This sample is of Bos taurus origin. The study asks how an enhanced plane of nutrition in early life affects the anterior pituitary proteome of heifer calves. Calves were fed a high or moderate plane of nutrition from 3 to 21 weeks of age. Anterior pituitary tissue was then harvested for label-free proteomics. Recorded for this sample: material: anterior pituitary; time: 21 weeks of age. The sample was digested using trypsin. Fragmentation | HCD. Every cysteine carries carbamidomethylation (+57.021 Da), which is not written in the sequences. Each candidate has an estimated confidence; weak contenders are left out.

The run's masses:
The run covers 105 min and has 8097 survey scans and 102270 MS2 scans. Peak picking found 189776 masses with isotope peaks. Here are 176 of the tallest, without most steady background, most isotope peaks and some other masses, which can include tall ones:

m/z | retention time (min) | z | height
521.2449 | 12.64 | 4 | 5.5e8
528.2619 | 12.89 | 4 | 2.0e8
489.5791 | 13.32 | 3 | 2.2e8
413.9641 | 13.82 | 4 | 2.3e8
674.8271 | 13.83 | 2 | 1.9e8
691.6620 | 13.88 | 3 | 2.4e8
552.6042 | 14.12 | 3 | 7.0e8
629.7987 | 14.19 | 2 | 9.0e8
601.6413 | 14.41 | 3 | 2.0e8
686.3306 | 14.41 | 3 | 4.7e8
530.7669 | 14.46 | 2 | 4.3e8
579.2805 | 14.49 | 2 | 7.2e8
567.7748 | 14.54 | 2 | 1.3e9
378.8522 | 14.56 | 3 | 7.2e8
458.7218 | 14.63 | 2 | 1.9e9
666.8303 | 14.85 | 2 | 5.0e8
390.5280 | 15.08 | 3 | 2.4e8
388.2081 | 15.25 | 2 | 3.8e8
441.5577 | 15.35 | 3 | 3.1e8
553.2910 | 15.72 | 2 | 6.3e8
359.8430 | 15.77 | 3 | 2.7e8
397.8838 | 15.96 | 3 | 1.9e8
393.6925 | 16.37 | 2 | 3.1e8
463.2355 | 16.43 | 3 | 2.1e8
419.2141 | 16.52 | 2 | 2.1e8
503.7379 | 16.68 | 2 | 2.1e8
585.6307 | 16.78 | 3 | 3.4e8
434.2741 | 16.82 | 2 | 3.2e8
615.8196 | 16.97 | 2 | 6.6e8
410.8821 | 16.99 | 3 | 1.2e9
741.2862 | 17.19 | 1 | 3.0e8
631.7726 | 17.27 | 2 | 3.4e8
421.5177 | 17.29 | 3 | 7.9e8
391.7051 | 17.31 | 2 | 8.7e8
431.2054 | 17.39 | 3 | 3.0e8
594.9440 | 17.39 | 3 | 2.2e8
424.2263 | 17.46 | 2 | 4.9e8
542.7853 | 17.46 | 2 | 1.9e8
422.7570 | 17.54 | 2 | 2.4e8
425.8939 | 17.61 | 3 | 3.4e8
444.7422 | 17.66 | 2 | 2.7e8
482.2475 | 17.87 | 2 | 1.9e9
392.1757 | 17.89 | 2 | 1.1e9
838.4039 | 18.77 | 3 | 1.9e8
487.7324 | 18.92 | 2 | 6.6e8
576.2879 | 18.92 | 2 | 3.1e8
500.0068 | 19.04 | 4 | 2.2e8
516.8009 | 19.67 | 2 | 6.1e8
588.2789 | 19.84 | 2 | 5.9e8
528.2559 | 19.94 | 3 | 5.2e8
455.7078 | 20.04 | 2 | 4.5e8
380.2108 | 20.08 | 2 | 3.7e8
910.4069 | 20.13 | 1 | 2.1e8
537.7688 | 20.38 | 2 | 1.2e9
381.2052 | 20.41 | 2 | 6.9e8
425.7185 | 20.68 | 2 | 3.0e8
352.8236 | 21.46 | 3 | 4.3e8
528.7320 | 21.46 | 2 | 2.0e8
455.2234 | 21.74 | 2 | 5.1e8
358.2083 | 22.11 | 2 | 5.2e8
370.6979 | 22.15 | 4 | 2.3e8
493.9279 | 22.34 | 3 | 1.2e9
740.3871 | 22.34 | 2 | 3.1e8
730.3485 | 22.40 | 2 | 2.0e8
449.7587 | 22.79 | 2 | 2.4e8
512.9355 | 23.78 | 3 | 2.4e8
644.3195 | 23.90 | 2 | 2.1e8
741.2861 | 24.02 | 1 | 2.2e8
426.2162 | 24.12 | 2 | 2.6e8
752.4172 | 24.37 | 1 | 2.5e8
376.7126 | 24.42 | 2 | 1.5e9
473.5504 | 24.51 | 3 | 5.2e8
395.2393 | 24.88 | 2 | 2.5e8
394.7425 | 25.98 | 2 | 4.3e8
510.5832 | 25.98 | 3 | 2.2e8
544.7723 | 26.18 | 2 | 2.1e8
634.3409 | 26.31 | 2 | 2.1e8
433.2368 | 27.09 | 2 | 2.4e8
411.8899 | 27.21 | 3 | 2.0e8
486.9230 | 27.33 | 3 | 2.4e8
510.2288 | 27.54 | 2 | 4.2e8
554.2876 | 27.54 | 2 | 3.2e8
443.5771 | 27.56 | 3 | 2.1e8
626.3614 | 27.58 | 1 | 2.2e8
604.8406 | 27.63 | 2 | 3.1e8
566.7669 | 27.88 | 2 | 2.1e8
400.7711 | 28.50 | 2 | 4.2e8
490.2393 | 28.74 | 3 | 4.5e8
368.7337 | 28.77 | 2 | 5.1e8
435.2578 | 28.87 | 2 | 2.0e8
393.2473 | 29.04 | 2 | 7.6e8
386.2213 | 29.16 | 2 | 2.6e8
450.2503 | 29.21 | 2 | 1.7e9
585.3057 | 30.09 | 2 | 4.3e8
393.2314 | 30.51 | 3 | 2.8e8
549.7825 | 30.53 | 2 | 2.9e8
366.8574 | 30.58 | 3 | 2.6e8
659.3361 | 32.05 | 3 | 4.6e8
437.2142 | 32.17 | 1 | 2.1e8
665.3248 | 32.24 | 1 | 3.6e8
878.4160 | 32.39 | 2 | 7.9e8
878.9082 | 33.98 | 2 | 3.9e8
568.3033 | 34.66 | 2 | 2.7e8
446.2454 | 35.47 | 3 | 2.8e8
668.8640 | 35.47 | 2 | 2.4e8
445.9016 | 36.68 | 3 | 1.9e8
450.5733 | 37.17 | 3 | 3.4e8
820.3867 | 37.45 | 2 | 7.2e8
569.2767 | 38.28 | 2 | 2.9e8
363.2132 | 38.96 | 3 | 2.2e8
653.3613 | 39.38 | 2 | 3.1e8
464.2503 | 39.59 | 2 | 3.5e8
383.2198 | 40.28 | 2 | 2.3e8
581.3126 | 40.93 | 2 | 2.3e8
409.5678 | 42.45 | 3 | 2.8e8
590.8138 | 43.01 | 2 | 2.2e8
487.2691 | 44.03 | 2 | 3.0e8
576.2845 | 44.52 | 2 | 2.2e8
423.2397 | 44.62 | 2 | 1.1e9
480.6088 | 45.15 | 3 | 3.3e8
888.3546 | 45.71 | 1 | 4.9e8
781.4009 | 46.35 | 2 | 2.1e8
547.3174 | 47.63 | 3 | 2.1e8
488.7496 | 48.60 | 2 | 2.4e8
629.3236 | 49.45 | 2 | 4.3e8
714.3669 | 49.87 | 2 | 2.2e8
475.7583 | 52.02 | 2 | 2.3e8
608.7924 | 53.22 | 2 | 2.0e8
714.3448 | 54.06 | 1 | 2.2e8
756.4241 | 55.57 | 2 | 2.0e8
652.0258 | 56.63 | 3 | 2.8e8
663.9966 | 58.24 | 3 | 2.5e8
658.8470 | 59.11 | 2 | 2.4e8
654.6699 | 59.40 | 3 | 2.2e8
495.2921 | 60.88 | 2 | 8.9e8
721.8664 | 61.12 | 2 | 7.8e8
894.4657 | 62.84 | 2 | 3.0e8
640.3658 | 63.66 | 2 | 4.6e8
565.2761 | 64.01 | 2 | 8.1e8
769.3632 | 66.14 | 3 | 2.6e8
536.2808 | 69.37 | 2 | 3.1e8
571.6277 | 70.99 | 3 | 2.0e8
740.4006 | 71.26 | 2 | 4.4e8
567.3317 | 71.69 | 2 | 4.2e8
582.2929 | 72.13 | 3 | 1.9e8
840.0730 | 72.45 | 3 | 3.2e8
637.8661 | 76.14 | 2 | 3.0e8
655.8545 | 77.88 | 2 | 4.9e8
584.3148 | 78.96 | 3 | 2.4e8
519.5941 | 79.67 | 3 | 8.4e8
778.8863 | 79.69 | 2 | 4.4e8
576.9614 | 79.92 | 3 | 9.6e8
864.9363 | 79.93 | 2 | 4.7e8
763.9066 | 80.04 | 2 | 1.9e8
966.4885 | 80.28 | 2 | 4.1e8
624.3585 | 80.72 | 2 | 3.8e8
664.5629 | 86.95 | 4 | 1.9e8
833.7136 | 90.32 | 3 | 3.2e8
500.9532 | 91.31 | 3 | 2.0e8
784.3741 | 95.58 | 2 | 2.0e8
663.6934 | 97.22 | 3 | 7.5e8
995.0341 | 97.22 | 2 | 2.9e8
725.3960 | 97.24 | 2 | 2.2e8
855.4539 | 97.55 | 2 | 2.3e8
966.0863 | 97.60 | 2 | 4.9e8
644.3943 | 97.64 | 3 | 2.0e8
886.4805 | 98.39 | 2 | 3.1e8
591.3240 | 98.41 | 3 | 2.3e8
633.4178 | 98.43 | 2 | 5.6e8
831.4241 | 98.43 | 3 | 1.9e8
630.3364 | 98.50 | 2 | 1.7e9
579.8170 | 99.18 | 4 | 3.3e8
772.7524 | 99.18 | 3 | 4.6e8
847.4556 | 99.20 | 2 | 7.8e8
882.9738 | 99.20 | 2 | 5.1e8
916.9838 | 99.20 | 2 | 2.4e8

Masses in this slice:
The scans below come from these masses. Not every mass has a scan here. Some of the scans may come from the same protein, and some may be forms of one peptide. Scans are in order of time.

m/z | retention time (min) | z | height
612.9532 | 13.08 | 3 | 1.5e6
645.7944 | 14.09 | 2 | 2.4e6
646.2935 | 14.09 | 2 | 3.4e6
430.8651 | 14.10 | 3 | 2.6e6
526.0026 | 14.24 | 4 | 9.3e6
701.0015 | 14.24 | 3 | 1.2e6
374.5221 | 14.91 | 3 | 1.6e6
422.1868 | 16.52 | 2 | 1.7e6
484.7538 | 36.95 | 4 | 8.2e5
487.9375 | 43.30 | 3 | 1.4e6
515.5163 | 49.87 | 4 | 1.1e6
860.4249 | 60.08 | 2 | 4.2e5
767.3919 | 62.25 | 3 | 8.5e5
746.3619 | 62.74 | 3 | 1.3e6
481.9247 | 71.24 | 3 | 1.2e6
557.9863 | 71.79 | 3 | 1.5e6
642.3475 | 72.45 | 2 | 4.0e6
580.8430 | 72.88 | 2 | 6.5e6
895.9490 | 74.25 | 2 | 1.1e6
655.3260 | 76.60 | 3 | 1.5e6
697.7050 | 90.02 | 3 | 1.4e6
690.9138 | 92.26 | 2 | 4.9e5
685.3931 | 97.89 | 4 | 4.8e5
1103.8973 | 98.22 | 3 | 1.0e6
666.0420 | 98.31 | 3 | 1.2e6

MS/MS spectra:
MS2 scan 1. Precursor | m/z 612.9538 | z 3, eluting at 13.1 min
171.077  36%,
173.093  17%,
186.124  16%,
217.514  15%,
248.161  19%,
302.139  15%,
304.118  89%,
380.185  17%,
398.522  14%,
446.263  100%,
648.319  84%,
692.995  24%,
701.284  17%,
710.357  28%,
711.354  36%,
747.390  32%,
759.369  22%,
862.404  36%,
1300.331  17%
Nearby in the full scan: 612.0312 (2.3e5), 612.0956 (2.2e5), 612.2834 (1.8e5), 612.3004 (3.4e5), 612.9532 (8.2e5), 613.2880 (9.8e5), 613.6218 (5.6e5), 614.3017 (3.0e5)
Peak annotations: b(2) at 186.12, y(2) at 248.16, b(8)²⁺ at 380.19, y(4) at 446.26, y(6) at 648.32, y(7) at 747.39, b(8) at 759.37, y(8) at 862.40
Rank 1: KGKGDSADTDDVSDPTTK
Posterior probability: 90%
Protein: Carboxypeptidase D (CPD, E1BLR9)

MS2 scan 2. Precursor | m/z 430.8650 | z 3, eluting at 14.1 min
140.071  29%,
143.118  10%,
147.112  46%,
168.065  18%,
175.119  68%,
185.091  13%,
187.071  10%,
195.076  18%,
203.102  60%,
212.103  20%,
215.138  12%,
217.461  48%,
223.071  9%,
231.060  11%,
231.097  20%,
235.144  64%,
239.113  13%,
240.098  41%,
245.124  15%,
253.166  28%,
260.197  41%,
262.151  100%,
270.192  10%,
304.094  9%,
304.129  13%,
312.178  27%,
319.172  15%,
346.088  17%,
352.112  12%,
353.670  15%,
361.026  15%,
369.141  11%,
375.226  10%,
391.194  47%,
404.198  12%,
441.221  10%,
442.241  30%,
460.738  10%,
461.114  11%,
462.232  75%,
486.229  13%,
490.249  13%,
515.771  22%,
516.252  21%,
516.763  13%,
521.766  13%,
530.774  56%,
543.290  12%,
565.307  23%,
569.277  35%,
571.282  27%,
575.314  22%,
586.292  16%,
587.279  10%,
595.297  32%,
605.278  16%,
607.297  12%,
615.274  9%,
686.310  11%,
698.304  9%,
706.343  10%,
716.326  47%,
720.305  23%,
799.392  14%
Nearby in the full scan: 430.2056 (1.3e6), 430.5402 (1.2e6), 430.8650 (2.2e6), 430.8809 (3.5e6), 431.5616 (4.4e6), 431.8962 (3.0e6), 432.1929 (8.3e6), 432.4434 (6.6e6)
Peak annotations: y(1) at 147.11, b(2)-NH3 at 253.17, y(2) at 260.20, b(2) at 270.19, y(3) at 375.23, b(4) at 442.24, y(4) at 490.25, a(5) at 543.29, b(5) at 571.28, y(5) at 605.28, b(6) at 686.31, y(6) at 720.31
Rank 1: LRDGEDDDDIK
Posterior probability: 99%
Protein: Scinderin (SCIN, Q28046)

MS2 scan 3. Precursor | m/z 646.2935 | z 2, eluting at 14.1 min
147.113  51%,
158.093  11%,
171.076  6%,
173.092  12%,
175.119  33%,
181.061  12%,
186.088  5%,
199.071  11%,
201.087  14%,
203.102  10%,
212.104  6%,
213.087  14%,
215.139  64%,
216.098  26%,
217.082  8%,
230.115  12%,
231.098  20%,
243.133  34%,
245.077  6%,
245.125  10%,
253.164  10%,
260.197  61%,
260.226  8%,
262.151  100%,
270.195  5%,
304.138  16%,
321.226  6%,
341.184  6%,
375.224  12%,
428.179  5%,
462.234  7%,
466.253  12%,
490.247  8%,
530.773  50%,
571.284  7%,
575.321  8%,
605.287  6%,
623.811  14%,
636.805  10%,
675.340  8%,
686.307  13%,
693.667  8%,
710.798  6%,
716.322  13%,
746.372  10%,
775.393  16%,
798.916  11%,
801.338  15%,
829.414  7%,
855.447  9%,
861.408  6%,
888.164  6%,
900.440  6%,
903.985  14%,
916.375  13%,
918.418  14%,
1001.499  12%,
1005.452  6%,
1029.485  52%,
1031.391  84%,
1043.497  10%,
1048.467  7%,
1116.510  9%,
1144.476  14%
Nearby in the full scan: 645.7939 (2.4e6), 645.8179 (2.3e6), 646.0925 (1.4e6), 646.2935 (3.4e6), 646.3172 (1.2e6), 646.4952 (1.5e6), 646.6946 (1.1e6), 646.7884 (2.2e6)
Peak annotations: y(1) at 147.11, b(2)-NH3 at 253.16, y(2) at 260.20, b(2) at 270.20, y(3) at 375.22, y(4) at 490.25, b(5) at 571.28, b(6) at 686.31, b(7) at 801.34, b(9) at 1031.39, b(10) at 1144.48
Rank 1: LRDGEDDDDIK picked at isotope +1
Posterior probability: 99%
Protein: Scinderin (SCIN, Q28046)

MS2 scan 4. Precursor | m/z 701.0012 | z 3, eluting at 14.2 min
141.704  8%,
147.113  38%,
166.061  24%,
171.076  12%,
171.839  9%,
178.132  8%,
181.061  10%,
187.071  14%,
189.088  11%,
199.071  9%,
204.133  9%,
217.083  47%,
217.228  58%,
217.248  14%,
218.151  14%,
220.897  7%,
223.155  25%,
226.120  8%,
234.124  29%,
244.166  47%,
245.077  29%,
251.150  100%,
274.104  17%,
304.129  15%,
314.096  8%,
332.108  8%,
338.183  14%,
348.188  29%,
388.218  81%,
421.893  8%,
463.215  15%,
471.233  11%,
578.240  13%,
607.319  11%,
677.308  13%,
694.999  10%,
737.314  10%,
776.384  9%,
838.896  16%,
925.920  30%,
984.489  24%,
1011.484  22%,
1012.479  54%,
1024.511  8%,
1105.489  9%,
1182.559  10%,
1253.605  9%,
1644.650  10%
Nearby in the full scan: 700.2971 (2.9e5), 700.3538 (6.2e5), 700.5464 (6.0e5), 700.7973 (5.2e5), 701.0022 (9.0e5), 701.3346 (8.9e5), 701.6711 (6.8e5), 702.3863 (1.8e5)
Peak annotations: y(1) at 147.11, y(2) at 204.13, a(2) at 223.16, b(2) at 251.15, b(3) at 338.18, y(4) at 348.19, y(5) at 463.22, y(6) at 578.24, y(7) at 677.31, precursor-H2O³⁺ at 695.00, y(8) at 776.38, y(16)²⁺ at 838.90, y(18)²⁺ at 925.92
Rank 1: LHSSPQMAAQHHVVDDGSGK
Posterior probability: 99%
Protein: Scinderin (SCIN, Q28046)

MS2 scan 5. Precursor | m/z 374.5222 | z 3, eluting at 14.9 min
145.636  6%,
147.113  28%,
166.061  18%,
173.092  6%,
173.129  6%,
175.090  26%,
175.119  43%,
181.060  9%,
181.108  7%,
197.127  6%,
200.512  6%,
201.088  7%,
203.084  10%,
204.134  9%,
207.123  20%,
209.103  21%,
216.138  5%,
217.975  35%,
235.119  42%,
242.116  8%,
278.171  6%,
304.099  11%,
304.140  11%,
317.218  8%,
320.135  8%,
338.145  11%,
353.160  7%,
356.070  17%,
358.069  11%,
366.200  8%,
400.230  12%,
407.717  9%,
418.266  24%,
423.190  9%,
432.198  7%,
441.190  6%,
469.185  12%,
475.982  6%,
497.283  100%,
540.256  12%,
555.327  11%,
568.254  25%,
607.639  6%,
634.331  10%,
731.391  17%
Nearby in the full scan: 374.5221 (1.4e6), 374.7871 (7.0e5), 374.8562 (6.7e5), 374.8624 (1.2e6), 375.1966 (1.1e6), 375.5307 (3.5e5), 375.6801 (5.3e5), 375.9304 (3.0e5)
Peak annotations: a(2) at 175.09, y(1) at 175.12, b(2) at 203.08, b(6)-H2O²⁺ at 304.14, y(7)²⁺ at 366.20, y(4) at 400.23, y(8)-H2O²⁺ at 407.72, y(5) at 497.28, y(6) at 634.33, y(7) at 731.39
Rank 1: MASTPHPPGAR
Posterior probability: 99%
Protein: Glutaminyl-peptide cyclotransferase (QPCT, Q28120)
Likely also present: HAEMVHTGLK [z=3] - y(1) at 147.11, b(2) at 209.10, y(3) at 317.22, b(3) at 338.15, y(4) at 418.27, b(4) at 469.19, y(5) at 555.33, b(5) at 568.25

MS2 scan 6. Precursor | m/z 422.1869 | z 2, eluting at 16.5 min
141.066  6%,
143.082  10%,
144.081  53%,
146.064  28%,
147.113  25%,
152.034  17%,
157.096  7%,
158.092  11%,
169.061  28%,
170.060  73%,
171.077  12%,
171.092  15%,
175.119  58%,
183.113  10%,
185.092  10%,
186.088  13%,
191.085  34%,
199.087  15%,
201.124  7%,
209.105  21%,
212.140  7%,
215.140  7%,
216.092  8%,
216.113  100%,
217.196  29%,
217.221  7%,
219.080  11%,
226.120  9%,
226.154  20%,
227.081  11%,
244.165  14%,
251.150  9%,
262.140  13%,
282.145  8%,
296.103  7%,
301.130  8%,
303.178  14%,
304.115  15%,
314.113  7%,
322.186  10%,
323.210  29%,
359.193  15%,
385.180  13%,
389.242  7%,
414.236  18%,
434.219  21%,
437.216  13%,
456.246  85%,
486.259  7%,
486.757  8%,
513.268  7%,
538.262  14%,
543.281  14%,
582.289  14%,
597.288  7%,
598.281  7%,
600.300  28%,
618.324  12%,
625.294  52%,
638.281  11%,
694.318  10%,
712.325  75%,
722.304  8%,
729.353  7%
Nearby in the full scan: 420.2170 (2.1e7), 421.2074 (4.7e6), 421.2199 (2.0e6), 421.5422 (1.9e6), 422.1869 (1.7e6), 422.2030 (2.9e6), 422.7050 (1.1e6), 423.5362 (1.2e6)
Peak annotations: y(1)-NH3 at 158.09, y(1) at 175.12, a(2) at 191.09, b(2) at 219.08, y(3) at 437.22, y(4) at 538.26, y(5) at 625.29, y(6)-H2O at 694.32, y(6) at 712.33
Rank 1: MSSTFDR
Posterior probability: 98%
Protein: Myelin expression factor 2 (MYEF2, A0A3Q1MNB8)

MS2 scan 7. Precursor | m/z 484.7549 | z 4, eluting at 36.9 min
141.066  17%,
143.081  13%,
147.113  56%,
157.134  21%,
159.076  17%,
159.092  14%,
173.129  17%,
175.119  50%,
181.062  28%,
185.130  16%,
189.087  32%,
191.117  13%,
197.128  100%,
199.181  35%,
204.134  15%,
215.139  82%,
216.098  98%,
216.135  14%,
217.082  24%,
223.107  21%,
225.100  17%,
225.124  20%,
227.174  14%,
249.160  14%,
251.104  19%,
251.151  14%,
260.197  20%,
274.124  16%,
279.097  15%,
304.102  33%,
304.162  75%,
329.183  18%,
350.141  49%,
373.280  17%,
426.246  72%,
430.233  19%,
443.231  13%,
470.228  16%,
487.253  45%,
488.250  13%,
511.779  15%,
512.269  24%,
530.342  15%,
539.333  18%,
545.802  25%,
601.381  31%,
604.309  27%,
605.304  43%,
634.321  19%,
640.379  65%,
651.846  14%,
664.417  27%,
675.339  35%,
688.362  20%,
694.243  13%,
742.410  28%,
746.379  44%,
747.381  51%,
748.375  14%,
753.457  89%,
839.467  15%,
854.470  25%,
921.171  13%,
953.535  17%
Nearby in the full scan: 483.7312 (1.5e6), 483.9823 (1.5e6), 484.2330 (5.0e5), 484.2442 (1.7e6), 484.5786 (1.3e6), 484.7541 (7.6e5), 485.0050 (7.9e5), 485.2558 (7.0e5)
Peak annotations: y(1) at 147.11, b(2) at 216.14, y(2) at 260.20, y(3) at 373.28, b(5)-NH3 at 470.23, b(5) at 487.25, y(9)²⁺ at 545.80, b(6) at 634.32, y(11)²⁺ at 651.85, y(7) at 854.47, y(8) at 953.54
Rank 1: KSEAAFPDHVDTQHLIK
Posterior probability: 90%
Protein: Tetratricopeptide repeat domain 8 (TTC8, F1N4X0)

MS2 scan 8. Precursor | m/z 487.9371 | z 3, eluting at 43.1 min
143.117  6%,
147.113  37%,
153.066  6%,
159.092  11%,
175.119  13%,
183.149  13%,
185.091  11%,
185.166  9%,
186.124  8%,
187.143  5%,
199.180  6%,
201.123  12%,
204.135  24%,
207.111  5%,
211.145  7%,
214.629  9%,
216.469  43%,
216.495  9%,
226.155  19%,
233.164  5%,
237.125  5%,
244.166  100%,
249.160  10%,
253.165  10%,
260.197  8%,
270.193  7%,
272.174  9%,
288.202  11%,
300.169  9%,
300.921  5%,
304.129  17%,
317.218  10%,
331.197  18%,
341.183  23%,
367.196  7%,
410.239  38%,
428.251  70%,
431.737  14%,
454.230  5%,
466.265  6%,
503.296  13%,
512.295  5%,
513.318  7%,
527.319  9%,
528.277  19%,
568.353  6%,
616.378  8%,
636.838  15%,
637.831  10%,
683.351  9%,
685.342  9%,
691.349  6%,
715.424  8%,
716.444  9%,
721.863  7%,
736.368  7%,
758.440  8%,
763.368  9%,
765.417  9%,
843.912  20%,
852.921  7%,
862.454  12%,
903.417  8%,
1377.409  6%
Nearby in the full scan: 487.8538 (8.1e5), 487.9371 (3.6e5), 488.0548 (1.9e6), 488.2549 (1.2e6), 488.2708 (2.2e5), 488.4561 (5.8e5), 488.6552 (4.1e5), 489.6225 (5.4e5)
Peak annotations: y(1) at 147.11, immonium W at 159.09, y(2)-H2O at 186.12, y(2) at 204.14, b(2)-NH3 at 253.17, b(2) at 270.19, y(3) at 317.22, y(4) at 503.30, b(4) at 512.30, y(5) at 616.38, b(6) at 683.35
Rank 1: LRQNNGYIWIGK
Posterior probability: 99%
Protein: Scinderin (SCIN, Q28046)

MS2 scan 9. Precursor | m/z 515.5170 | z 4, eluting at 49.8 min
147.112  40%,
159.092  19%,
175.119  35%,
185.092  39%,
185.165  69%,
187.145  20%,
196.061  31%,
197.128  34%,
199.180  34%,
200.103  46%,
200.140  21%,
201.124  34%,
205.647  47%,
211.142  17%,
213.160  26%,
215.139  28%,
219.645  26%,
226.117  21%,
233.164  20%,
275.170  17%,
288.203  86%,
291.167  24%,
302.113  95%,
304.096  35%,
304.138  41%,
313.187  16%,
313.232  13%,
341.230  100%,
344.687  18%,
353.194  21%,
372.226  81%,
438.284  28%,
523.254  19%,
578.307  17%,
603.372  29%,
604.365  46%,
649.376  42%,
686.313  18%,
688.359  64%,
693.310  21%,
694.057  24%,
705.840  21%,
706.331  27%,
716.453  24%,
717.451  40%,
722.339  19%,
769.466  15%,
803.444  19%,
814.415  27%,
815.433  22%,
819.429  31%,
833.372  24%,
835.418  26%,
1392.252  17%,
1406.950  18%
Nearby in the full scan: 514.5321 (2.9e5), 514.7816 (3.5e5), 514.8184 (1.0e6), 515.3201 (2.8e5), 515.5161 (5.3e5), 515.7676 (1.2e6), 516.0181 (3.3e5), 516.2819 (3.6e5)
Peak annotations: y(1) at 147.11, b(4)²⁺ at 219.65, y(3) at 291.17, a(3) at 313.23, b(3) at 341.23, b(4) at 438.28, y(5) at 523.25, b(6) at 649.38, y(6) at 686.31, y(12)²⁺ at 705.84, y(7) at 833.37
Rank 1: LRAPPNPTLEHFYMTSGK
Posterior probability: 90%
Protein: Ceramide synthase 2 (CERS2, Q3ZBF8)

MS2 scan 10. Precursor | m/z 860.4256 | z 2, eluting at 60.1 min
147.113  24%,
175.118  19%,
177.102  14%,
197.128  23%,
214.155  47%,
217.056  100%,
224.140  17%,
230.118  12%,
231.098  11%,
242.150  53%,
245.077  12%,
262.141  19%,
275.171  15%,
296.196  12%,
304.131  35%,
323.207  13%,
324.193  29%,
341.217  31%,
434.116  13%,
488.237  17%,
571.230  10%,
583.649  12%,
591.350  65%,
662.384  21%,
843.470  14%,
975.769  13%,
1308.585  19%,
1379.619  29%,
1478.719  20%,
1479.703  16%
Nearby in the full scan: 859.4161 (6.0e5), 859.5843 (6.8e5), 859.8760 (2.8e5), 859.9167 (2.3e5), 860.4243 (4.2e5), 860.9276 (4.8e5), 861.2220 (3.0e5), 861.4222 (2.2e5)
Peak annotations: y(1) at 147.11, a(2) at 214.16, b(2)-H2O at 224.14, b(2) at 242.15, internal DE at 245.08, b(3)-H2O at 323.21, b(3)-NH3 at 324.19, b(3) at 341.22, y(5) at 591.35, y(6) at 662.38, y(12) at 1308.59, y(13) at 1379.62, y(14) at 1478.72
Rank 1: QLVADEEDSAAPSLFK
Posterior probability: 90%
Protein: Conserved oligomeric Golgi complex subunit 1 (COG1, E1BK29)

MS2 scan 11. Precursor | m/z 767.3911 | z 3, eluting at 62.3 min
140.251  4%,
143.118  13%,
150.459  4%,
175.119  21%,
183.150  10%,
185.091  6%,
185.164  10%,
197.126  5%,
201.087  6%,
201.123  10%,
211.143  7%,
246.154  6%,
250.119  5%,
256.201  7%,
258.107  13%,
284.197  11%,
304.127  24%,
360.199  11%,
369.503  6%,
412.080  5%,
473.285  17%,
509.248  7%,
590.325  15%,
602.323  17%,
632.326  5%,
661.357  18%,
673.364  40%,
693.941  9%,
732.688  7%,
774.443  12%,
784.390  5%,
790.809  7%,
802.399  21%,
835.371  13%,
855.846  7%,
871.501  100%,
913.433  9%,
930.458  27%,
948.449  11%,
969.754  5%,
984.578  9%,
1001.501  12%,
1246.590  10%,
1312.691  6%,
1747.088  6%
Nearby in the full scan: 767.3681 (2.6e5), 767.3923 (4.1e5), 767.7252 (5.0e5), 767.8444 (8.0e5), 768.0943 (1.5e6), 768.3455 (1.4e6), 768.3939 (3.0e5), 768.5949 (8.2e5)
Peak annotations: y(1) at 175.12, b(3)-H2O at 258.11, y(5) at 590.33, y(6) at 661.36, y(7) at 774.44, y(8) at 871.50, y(9) at 984.58
Rank 1: SSTFNSQEAHNILPLASSQIR
Posterior probability: 90%
Protein: Conserved oligomeric Golgi complex subunit 1 (COG1, E1BK29)

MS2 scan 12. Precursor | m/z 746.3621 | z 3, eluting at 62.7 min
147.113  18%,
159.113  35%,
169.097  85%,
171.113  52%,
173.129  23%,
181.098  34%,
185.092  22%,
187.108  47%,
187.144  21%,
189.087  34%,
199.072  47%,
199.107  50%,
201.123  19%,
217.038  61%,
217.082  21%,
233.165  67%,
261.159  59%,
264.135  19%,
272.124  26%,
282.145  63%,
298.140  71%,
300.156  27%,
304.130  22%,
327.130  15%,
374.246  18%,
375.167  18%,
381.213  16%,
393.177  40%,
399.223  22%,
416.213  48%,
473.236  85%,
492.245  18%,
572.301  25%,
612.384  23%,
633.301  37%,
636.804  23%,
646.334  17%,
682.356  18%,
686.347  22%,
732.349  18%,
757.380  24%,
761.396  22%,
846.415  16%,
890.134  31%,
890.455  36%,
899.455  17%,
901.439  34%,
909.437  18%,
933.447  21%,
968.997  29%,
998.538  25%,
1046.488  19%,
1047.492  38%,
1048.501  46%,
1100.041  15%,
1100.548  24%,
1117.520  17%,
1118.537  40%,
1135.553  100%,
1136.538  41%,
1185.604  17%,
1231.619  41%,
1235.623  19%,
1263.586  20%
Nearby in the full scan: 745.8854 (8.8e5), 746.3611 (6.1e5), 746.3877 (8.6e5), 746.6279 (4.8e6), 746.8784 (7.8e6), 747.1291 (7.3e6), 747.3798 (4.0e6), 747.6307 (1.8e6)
Peak annotations: y(1) at 147.11, y(2)-NH3 at 187.11, b(2) at 189.09, y(3) at 261.16, b(3)-H2O at 272.12, y(4) at 374.25, y(7) at 761.40, y(8)-H2O at 890.46, y(16)-NH3²⁺ at 909.44, y(11) at 1263.59
Rank 1: TSTIQEGKEPEEFWNSLGGK
Posterior probability: 90%
Protein: Scinderin (SCIN, Q28046)

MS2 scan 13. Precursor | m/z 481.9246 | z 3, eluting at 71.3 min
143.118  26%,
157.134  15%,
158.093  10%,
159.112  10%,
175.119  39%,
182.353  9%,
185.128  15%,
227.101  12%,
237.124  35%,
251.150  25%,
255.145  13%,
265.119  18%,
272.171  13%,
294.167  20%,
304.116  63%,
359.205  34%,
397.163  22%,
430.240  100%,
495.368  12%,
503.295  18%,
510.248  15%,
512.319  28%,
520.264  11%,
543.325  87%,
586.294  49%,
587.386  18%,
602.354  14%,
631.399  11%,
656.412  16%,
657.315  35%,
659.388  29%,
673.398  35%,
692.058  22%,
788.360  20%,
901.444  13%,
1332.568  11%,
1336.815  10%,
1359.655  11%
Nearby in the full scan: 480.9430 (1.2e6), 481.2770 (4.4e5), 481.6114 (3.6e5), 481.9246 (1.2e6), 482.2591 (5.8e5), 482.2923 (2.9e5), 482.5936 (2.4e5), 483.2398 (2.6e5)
Peak annotations: internal LA-CO at 157.13, y(1)-NH3 at 158.09, y(1) at 175.12, internal LA at 185.13, internal HL at 251.15, y(2)-NH3 at 255.15, y(2) at 272.17, y(3) at 359.21, b(3) at 397.16, y(4) at 430.24, b(4) at 510.25, y(5) at 543.33, y(6) at 656.41, b(5) at 657.32, b(6) at 788.36, b(7) at 901.44
Rank 1: MQHLFMILASPR
Posterior probability: 99%
Protein: CDK5 regulatory subunit associated protein 3 (CDK5RAP3, Q0VCV3)

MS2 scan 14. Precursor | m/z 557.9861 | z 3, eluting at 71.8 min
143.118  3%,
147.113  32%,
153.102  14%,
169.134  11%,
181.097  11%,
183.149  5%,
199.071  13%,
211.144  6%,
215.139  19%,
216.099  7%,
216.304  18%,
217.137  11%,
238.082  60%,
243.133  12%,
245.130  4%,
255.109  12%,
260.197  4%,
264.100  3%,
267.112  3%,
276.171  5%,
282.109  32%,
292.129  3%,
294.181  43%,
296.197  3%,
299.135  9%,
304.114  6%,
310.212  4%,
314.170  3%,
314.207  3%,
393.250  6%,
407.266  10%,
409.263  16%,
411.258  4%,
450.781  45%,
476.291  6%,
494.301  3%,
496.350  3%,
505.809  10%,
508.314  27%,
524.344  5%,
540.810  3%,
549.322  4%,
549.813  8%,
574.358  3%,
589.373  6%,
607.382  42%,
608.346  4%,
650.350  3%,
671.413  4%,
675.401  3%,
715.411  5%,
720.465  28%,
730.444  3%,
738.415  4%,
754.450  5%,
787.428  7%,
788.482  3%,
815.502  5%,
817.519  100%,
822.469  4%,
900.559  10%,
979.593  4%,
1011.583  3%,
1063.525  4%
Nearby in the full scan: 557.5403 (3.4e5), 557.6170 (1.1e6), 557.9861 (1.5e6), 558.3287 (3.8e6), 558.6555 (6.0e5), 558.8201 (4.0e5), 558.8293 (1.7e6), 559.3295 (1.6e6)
Peak annotations: y(1) at 147.11, a(2) at 215.14, b(2) at 243.13, y(2) at 260.20, b(3) at 314.17, y(13)²⁺ at 715.41, y(9) at 979.59
Rank 1: LEAIEHGLHELGLLK
Posterior probability: 90%
Protein: a variant or close relative of Glutaminyl-peptide cyclotransferase (QPCT, Q28120)

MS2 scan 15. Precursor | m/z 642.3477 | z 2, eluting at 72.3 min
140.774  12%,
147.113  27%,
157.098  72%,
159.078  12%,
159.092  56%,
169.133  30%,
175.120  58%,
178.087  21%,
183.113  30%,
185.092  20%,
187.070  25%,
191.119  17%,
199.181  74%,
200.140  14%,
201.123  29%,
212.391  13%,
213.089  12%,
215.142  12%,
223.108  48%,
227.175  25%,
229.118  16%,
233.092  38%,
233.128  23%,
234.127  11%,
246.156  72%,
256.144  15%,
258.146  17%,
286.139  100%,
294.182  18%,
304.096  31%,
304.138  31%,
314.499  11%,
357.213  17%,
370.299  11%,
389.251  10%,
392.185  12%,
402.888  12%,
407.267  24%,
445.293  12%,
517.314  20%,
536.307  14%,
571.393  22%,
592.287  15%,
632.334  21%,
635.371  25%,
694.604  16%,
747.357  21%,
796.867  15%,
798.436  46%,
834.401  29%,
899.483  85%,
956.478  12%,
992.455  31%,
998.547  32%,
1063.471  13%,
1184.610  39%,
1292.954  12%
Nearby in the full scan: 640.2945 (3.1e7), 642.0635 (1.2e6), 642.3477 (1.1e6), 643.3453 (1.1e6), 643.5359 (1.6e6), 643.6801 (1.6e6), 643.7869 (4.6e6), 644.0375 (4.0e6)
Peak annotations: y(1) at 147.11, b(2) at 157.10, a(3) at 258.15, b(3) at 286.14, y(2) at 294.18, y(3)-H2O at 389.25, y(3) at 407.27, y(4) at 536.31, y(5) at 635.37, y(6) at 798.44, y(7) at 899.48, y(8) at 998.55, y(10) at 1184.61
Rank 1: VGEVTYVELFK
Posterior probability: 99%
Protein: Myelin expression factor 2 (MYEF2, A0A3Q1MNB8)

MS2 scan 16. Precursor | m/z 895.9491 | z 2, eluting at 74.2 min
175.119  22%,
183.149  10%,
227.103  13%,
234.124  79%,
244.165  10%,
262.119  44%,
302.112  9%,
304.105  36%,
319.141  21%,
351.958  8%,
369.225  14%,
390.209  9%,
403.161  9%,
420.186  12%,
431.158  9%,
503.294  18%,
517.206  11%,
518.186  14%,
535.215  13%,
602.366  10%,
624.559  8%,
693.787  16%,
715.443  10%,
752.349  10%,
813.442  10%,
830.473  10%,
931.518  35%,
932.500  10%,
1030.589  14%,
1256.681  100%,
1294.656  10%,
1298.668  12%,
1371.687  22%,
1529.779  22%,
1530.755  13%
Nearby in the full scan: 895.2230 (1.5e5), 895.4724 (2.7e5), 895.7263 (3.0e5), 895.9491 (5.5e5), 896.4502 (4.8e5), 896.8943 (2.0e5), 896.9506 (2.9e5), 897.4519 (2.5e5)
Peak annotations: y(1) at 175.12, internal PE at 227.10, a(2) at 234.12, b(2) at 262.12, b(3)-NH3 at 302.11, b(3) at 319.14, y(3) at 390.21, b(4)-NH3 at 403.16, b(4) at 420.19, y(4) at 503.29, b(5)-H2O at 517.21, b(5)-NH3 at 518.19, b(5) at 535.22, y(5) at 602.37, y(6) at 715.44, y(7)-NH3 at 813.44, y(7) at 830.47, y(8) at 931.52, y(9) at 1030.59, y(11) at 1256.68, y(14) at 1529.78
Rank 1: NFGTDPEVTDLVLNTR
Posterior probability: 99%
Protein: Carboxypeptidase D (CPD, E1BLR9)

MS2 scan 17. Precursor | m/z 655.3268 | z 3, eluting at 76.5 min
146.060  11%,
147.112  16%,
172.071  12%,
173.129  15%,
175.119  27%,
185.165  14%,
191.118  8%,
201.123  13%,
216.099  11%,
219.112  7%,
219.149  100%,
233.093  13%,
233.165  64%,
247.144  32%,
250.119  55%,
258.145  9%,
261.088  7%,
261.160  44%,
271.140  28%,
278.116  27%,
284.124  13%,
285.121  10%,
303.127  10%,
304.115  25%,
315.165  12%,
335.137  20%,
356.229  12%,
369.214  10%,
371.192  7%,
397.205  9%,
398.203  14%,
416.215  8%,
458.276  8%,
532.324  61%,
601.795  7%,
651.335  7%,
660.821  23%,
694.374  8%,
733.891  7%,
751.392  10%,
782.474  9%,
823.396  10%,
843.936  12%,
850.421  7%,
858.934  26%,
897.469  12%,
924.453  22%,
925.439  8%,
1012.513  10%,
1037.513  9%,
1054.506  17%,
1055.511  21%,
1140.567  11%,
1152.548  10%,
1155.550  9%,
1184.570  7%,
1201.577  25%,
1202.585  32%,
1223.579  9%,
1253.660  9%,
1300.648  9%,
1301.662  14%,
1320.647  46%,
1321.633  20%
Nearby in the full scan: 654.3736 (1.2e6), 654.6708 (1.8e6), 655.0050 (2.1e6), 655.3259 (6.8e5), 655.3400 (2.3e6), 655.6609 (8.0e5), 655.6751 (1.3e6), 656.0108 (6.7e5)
Peak annotations: y(1) at 175.12, a(2) at 250.12, b(2)-NH3 at 261.09, b(2) at 278.12, b(3) at 335.14, y(4) at 532.32, y(13)²⁺ at 733.89, y(6) at 782.47, y(15)²⁺ at 843.94, y(8) at 1012.51, y(9) at 1140.57, y(10) at 1253.66
Rank 1: NYGYGGVIQDDHIPFLR
Posterior probability: 99%
Protein: Glutaminyl-peptide cyclotransferase (QPCT, Q28120)

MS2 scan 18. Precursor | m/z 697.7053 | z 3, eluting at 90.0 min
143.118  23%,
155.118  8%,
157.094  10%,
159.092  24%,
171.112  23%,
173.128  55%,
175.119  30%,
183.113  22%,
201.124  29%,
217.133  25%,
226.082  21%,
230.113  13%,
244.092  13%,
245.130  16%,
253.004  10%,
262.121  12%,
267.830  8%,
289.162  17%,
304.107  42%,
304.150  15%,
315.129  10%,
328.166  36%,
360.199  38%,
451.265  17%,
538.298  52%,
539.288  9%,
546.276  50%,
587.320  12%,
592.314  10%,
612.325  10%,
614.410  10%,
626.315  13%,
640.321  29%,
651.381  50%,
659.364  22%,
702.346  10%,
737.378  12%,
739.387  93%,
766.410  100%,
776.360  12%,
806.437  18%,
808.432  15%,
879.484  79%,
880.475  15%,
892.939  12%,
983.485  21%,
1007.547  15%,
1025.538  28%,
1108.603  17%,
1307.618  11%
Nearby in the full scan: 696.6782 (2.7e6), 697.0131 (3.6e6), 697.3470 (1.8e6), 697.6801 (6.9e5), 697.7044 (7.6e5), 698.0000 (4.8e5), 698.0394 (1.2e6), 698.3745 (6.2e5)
Peak annotations: y(1) at 175.12, y(3) at 451.27, y(4) at 538.30, internal PFTQL at 587.32, a(5) at 612.33, b(5) at 640.32, y(5) at 651.38, internal PFTQLD at 702.35, b(6) at 739.39, y(6) at 766.41, y(7) at 879.48, y(8) at 1007.55, y(9) at 1108.60
Rank 1: LNQHFVPFTQLDLSYLR
Posterior probability: 99%
Protein: Alpha-1,3-mannosyl-glycoprotein 2-beta-N-acetylglucosaminyltransferase (MGAT1, Q5E9I4)

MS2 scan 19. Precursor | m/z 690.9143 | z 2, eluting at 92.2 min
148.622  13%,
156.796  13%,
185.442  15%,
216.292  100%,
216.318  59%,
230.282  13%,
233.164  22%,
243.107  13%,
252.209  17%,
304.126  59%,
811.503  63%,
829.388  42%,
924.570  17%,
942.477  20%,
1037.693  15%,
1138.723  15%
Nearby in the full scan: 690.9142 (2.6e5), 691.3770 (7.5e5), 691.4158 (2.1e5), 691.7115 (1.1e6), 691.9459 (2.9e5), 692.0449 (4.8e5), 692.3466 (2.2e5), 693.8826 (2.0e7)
Peak annotations: b(2) at 243.11, y(7) at 811.50, y(8) at 924.57, y(10) at 1138.72
Rank 1: NQTLIPLLLEAR
Posterior probability: 90%
Protein: Ankyrin repeat domain 22 (ANKRD22, A2VDV1)

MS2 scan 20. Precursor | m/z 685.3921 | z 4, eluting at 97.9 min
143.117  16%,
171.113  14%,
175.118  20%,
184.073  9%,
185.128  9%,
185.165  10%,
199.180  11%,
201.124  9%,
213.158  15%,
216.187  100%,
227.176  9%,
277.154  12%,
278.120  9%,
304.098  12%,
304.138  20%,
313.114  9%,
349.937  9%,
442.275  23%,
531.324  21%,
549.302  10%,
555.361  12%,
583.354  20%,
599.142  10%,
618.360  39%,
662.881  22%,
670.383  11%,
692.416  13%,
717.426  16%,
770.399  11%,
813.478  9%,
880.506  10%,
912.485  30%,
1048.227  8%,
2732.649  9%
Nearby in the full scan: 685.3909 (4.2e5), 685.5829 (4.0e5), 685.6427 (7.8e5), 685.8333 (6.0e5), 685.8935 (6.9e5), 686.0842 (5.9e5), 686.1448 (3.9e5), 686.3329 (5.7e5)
Peak annotations: y(1) at 175.12, y(4) at 442.28, y(5) at 555.36, b(5) at 583.35, y(12)²⁺ at 662.88, b(6) at 670.38, y(6) at 692.42, b(8) at 912.49
Rank 1: RLELASNQLLYLPHDVLAHLPGLR
Posterior probability: 90%
Protein: Trophoblast glycoprotein (TPBG, G3MYT4)

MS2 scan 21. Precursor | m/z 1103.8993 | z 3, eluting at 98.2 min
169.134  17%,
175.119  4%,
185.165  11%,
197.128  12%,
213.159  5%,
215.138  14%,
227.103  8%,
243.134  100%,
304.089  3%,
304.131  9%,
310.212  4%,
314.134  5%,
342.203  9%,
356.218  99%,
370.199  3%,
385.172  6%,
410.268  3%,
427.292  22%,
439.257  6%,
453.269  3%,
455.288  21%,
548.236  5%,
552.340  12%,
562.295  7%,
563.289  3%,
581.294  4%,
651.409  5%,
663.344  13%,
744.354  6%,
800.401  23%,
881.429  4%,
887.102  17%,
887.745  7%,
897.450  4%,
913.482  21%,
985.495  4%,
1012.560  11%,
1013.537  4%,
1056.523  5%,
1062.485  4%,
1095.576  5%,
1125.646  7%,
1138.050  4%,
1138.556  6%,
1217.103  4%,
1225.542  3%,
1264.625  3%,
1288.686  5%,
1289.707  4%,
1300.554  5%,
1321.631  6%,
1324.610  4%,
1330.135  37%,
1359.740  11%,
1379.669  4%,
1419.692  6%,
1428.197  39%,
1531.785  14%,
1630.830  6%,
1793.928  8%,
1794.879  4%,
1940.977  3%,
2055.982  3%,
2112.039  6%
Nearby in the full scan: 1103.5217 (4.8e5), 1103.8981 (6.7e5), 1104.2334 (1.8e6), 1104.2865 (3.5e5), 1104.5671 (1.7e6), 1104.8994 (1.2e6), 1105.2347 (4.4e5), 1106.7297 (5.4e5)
Peak annotations: internal VP-CO at 169.13, y(1) at 175.12, internal LV-CO at 185.17, internal VP at 197.13, internal LV at 213.16, a(2) at 215.14, internal PE at 227.10, b(2) at 243.13, internal LVP at 310.21, internal PES at 314.13, internal ELV at 342.20, b(3) at 356.22, internal PESA at 385.17, a(4) at 427.29, internal ELVP at 439.26, b(4) at 455.29, internal PESAY at 548.24, b(5) at 552.34, y(5) at 562.30, internal PVPESA at 581.29, b(6) at 651.41, y(6) at 663.34, y(7) at 800.40, y(16)²⁺ at 897.45, y(8) at 913.48, y(27)³⁺ at 985.50, y(9) at 1012.56, y(19)²⁺ at 1056.52, y(10) at 1125.65, y(20)²⁺ at 1138.05, y(20)²⁺ iso1 at 1138.56, y(22)²⁺ at 1217.10, y(11) at 1288.69, y(24)-NH3²⁺ at 1321.63, y(24)²⁺ at 1330.14, y(12) at 1359.74, y(25)²⁺ at 1379.67, y(26)-NH3²⁺ at 1419.69, y(26)²⁺ at 1428.20, y(14) at 1531.79, y(15) at 1630.83, y(16) at 1793.93, y(17) at 1940.98, y(19) at 2112.04
Rank 1: LELVPVPESAYGNFYVGDAYLVLHTTQASR
Posterior probability: 99%
Protein: Scinderin (SCIN, Q28046)

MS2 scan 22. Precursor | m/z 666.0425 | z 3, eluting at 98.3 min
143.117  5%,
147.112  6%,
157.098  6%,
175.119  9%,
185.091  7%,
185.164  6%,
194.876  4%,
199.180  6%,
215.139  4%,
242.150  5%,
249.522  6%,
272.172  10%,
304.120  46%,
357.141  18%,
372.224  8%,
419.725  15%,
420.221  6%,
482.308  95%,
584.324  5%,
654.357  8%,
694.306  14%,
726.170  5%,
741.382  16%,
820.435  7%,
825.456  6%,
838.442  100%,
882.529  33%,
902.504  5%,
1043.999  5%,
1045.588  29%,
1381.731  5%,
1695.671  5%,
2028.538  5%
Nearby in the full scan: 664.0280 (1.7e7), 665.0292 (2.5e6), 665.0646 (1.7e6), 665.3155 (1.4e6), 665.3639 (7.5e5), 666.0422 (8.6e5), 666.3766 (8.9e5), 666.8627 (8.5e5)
Peak annotations: internal PS-CO at 157.10, y(1) at 175.12, internal PS at 185.09, y(2) at 272.17, internal PSGD at 357.14, y(8)²⁺ at 419.73, y(4) at 482.31, y(6) at 654.36, y(7) at 741.38, y(8)-H2O at 820.44, y(8) at 838.44, b(8) at 882.53, b(17)-H2O²⁺ at 902.50, b(9) at 1045.59
Rank 1: VKLEDLLAYLPSGDPLPR
Posterior probability: 90%
Protein: Conserved oligomeric Golgi complex subunit 1 (COG1, E1BK29)

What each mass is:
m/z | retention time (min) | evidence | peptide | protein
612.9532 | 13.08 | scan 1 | KGKGDSADTDDVSDPTTK | CPD
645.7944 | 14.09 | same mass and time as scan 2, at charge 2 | LRDGEDDDDIK | SCIN
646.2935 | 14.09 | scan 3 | LRDGEDDDDIK picked at isotope +1 | SCIN
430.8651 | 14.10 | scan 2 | LRDGEDDDDIK | SCIN
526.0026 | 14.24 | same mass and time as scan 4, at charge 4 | LHSSPQMAAQHHVVDDGSGK | SCIN
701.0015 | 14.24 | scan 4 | LHSSPQMAAQHHVVDDGSGK | SCIN
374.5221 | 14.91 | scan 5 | MASTPHPPGAR | QPCT
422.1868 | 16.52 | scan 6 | MSSTFDR | MYEF2
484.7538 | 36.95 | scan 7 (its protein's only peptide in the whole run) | KSEAAFPDHVDTQHLIK | TTC8 (rests on one peptide)
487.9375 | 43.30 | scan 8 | LRQNNGYIWIGK | SCIN
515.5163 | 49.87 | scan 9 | LRAPPNPTLEHFYMTSGK | CERS2
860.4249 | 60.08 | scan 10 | QLVADEEDSAAPSLFK | COG1
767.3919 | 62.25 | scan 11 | SSTFNSQEAHNILPLASSQIR | COG1
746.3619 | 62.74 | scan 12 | TSTIQEGKEPEEFWNSLGGK | SCIN
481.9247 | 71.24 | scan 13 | MQHLFMILASPR | CDK5RAP3
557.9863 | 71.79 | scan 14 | LEAIEHGLHELGLLK | a variant or close relative of QPCT
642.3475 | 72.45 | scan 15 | VGEVTYVELFK | MYEF2
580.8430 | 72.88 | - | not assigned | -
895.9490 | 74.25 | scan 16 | NFGTDPEVTDLVLNTR | CPD
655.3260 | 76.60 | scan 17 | NYGYGGVIQDDHIPFLR | QPCT
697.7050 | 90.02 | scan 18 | LNQHFVPFTQLDLSYLR | MGAT1
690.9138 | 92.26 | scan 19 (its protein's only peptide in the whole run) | NQTLIPLLLEAR | ANKRD22 (rests on one peptide)
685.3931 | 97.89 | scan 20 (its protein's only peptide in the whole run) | RLELASNQLLYLPHDVLAHLPGLR | TPBG (rests on one peptide)
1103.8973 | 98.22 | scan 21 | LELVPVPESAYGNFYVGDAYLVLHTTQASR | SCIN
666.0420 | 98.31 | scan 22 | VKLEDLLAYLPSGDPLPR | COG1

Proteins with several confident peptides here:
- Scans 1 and 16: 2 peptides of Carboxypeptidase D (CPD, E1BLR9). These scans cover residues 583-598 and 882-899 of its 1377 residues.
- Scans 2, 3, 4, 8, 12 and 21: 5 peptides of Scinderin (SCIN, Q28046). These scans cover residues 27-56, 230-240, 378-397, 545-556 and 577-596 of its 715 residues.
- Scans 5, 14 and 17: 3 peptides of Glutaminyl-peptide cyclotransferase (QPCT, Q28120) or of its close relatives.
- Scans 6 and 15: 2 peptides of Myelin expression factor 2 (MYEF2, A0A3Q1MNB8). These scans cover residues 124-134 and 456-462 of its 576 residues.
- Scans 10, 11 and 22: 3 peptides of Conserved oligomeric Golgi complex subunit 1 (COG1, E1BK29). These scans cover residues 545-562, 908-928 and 977-992 of its 1001 residues.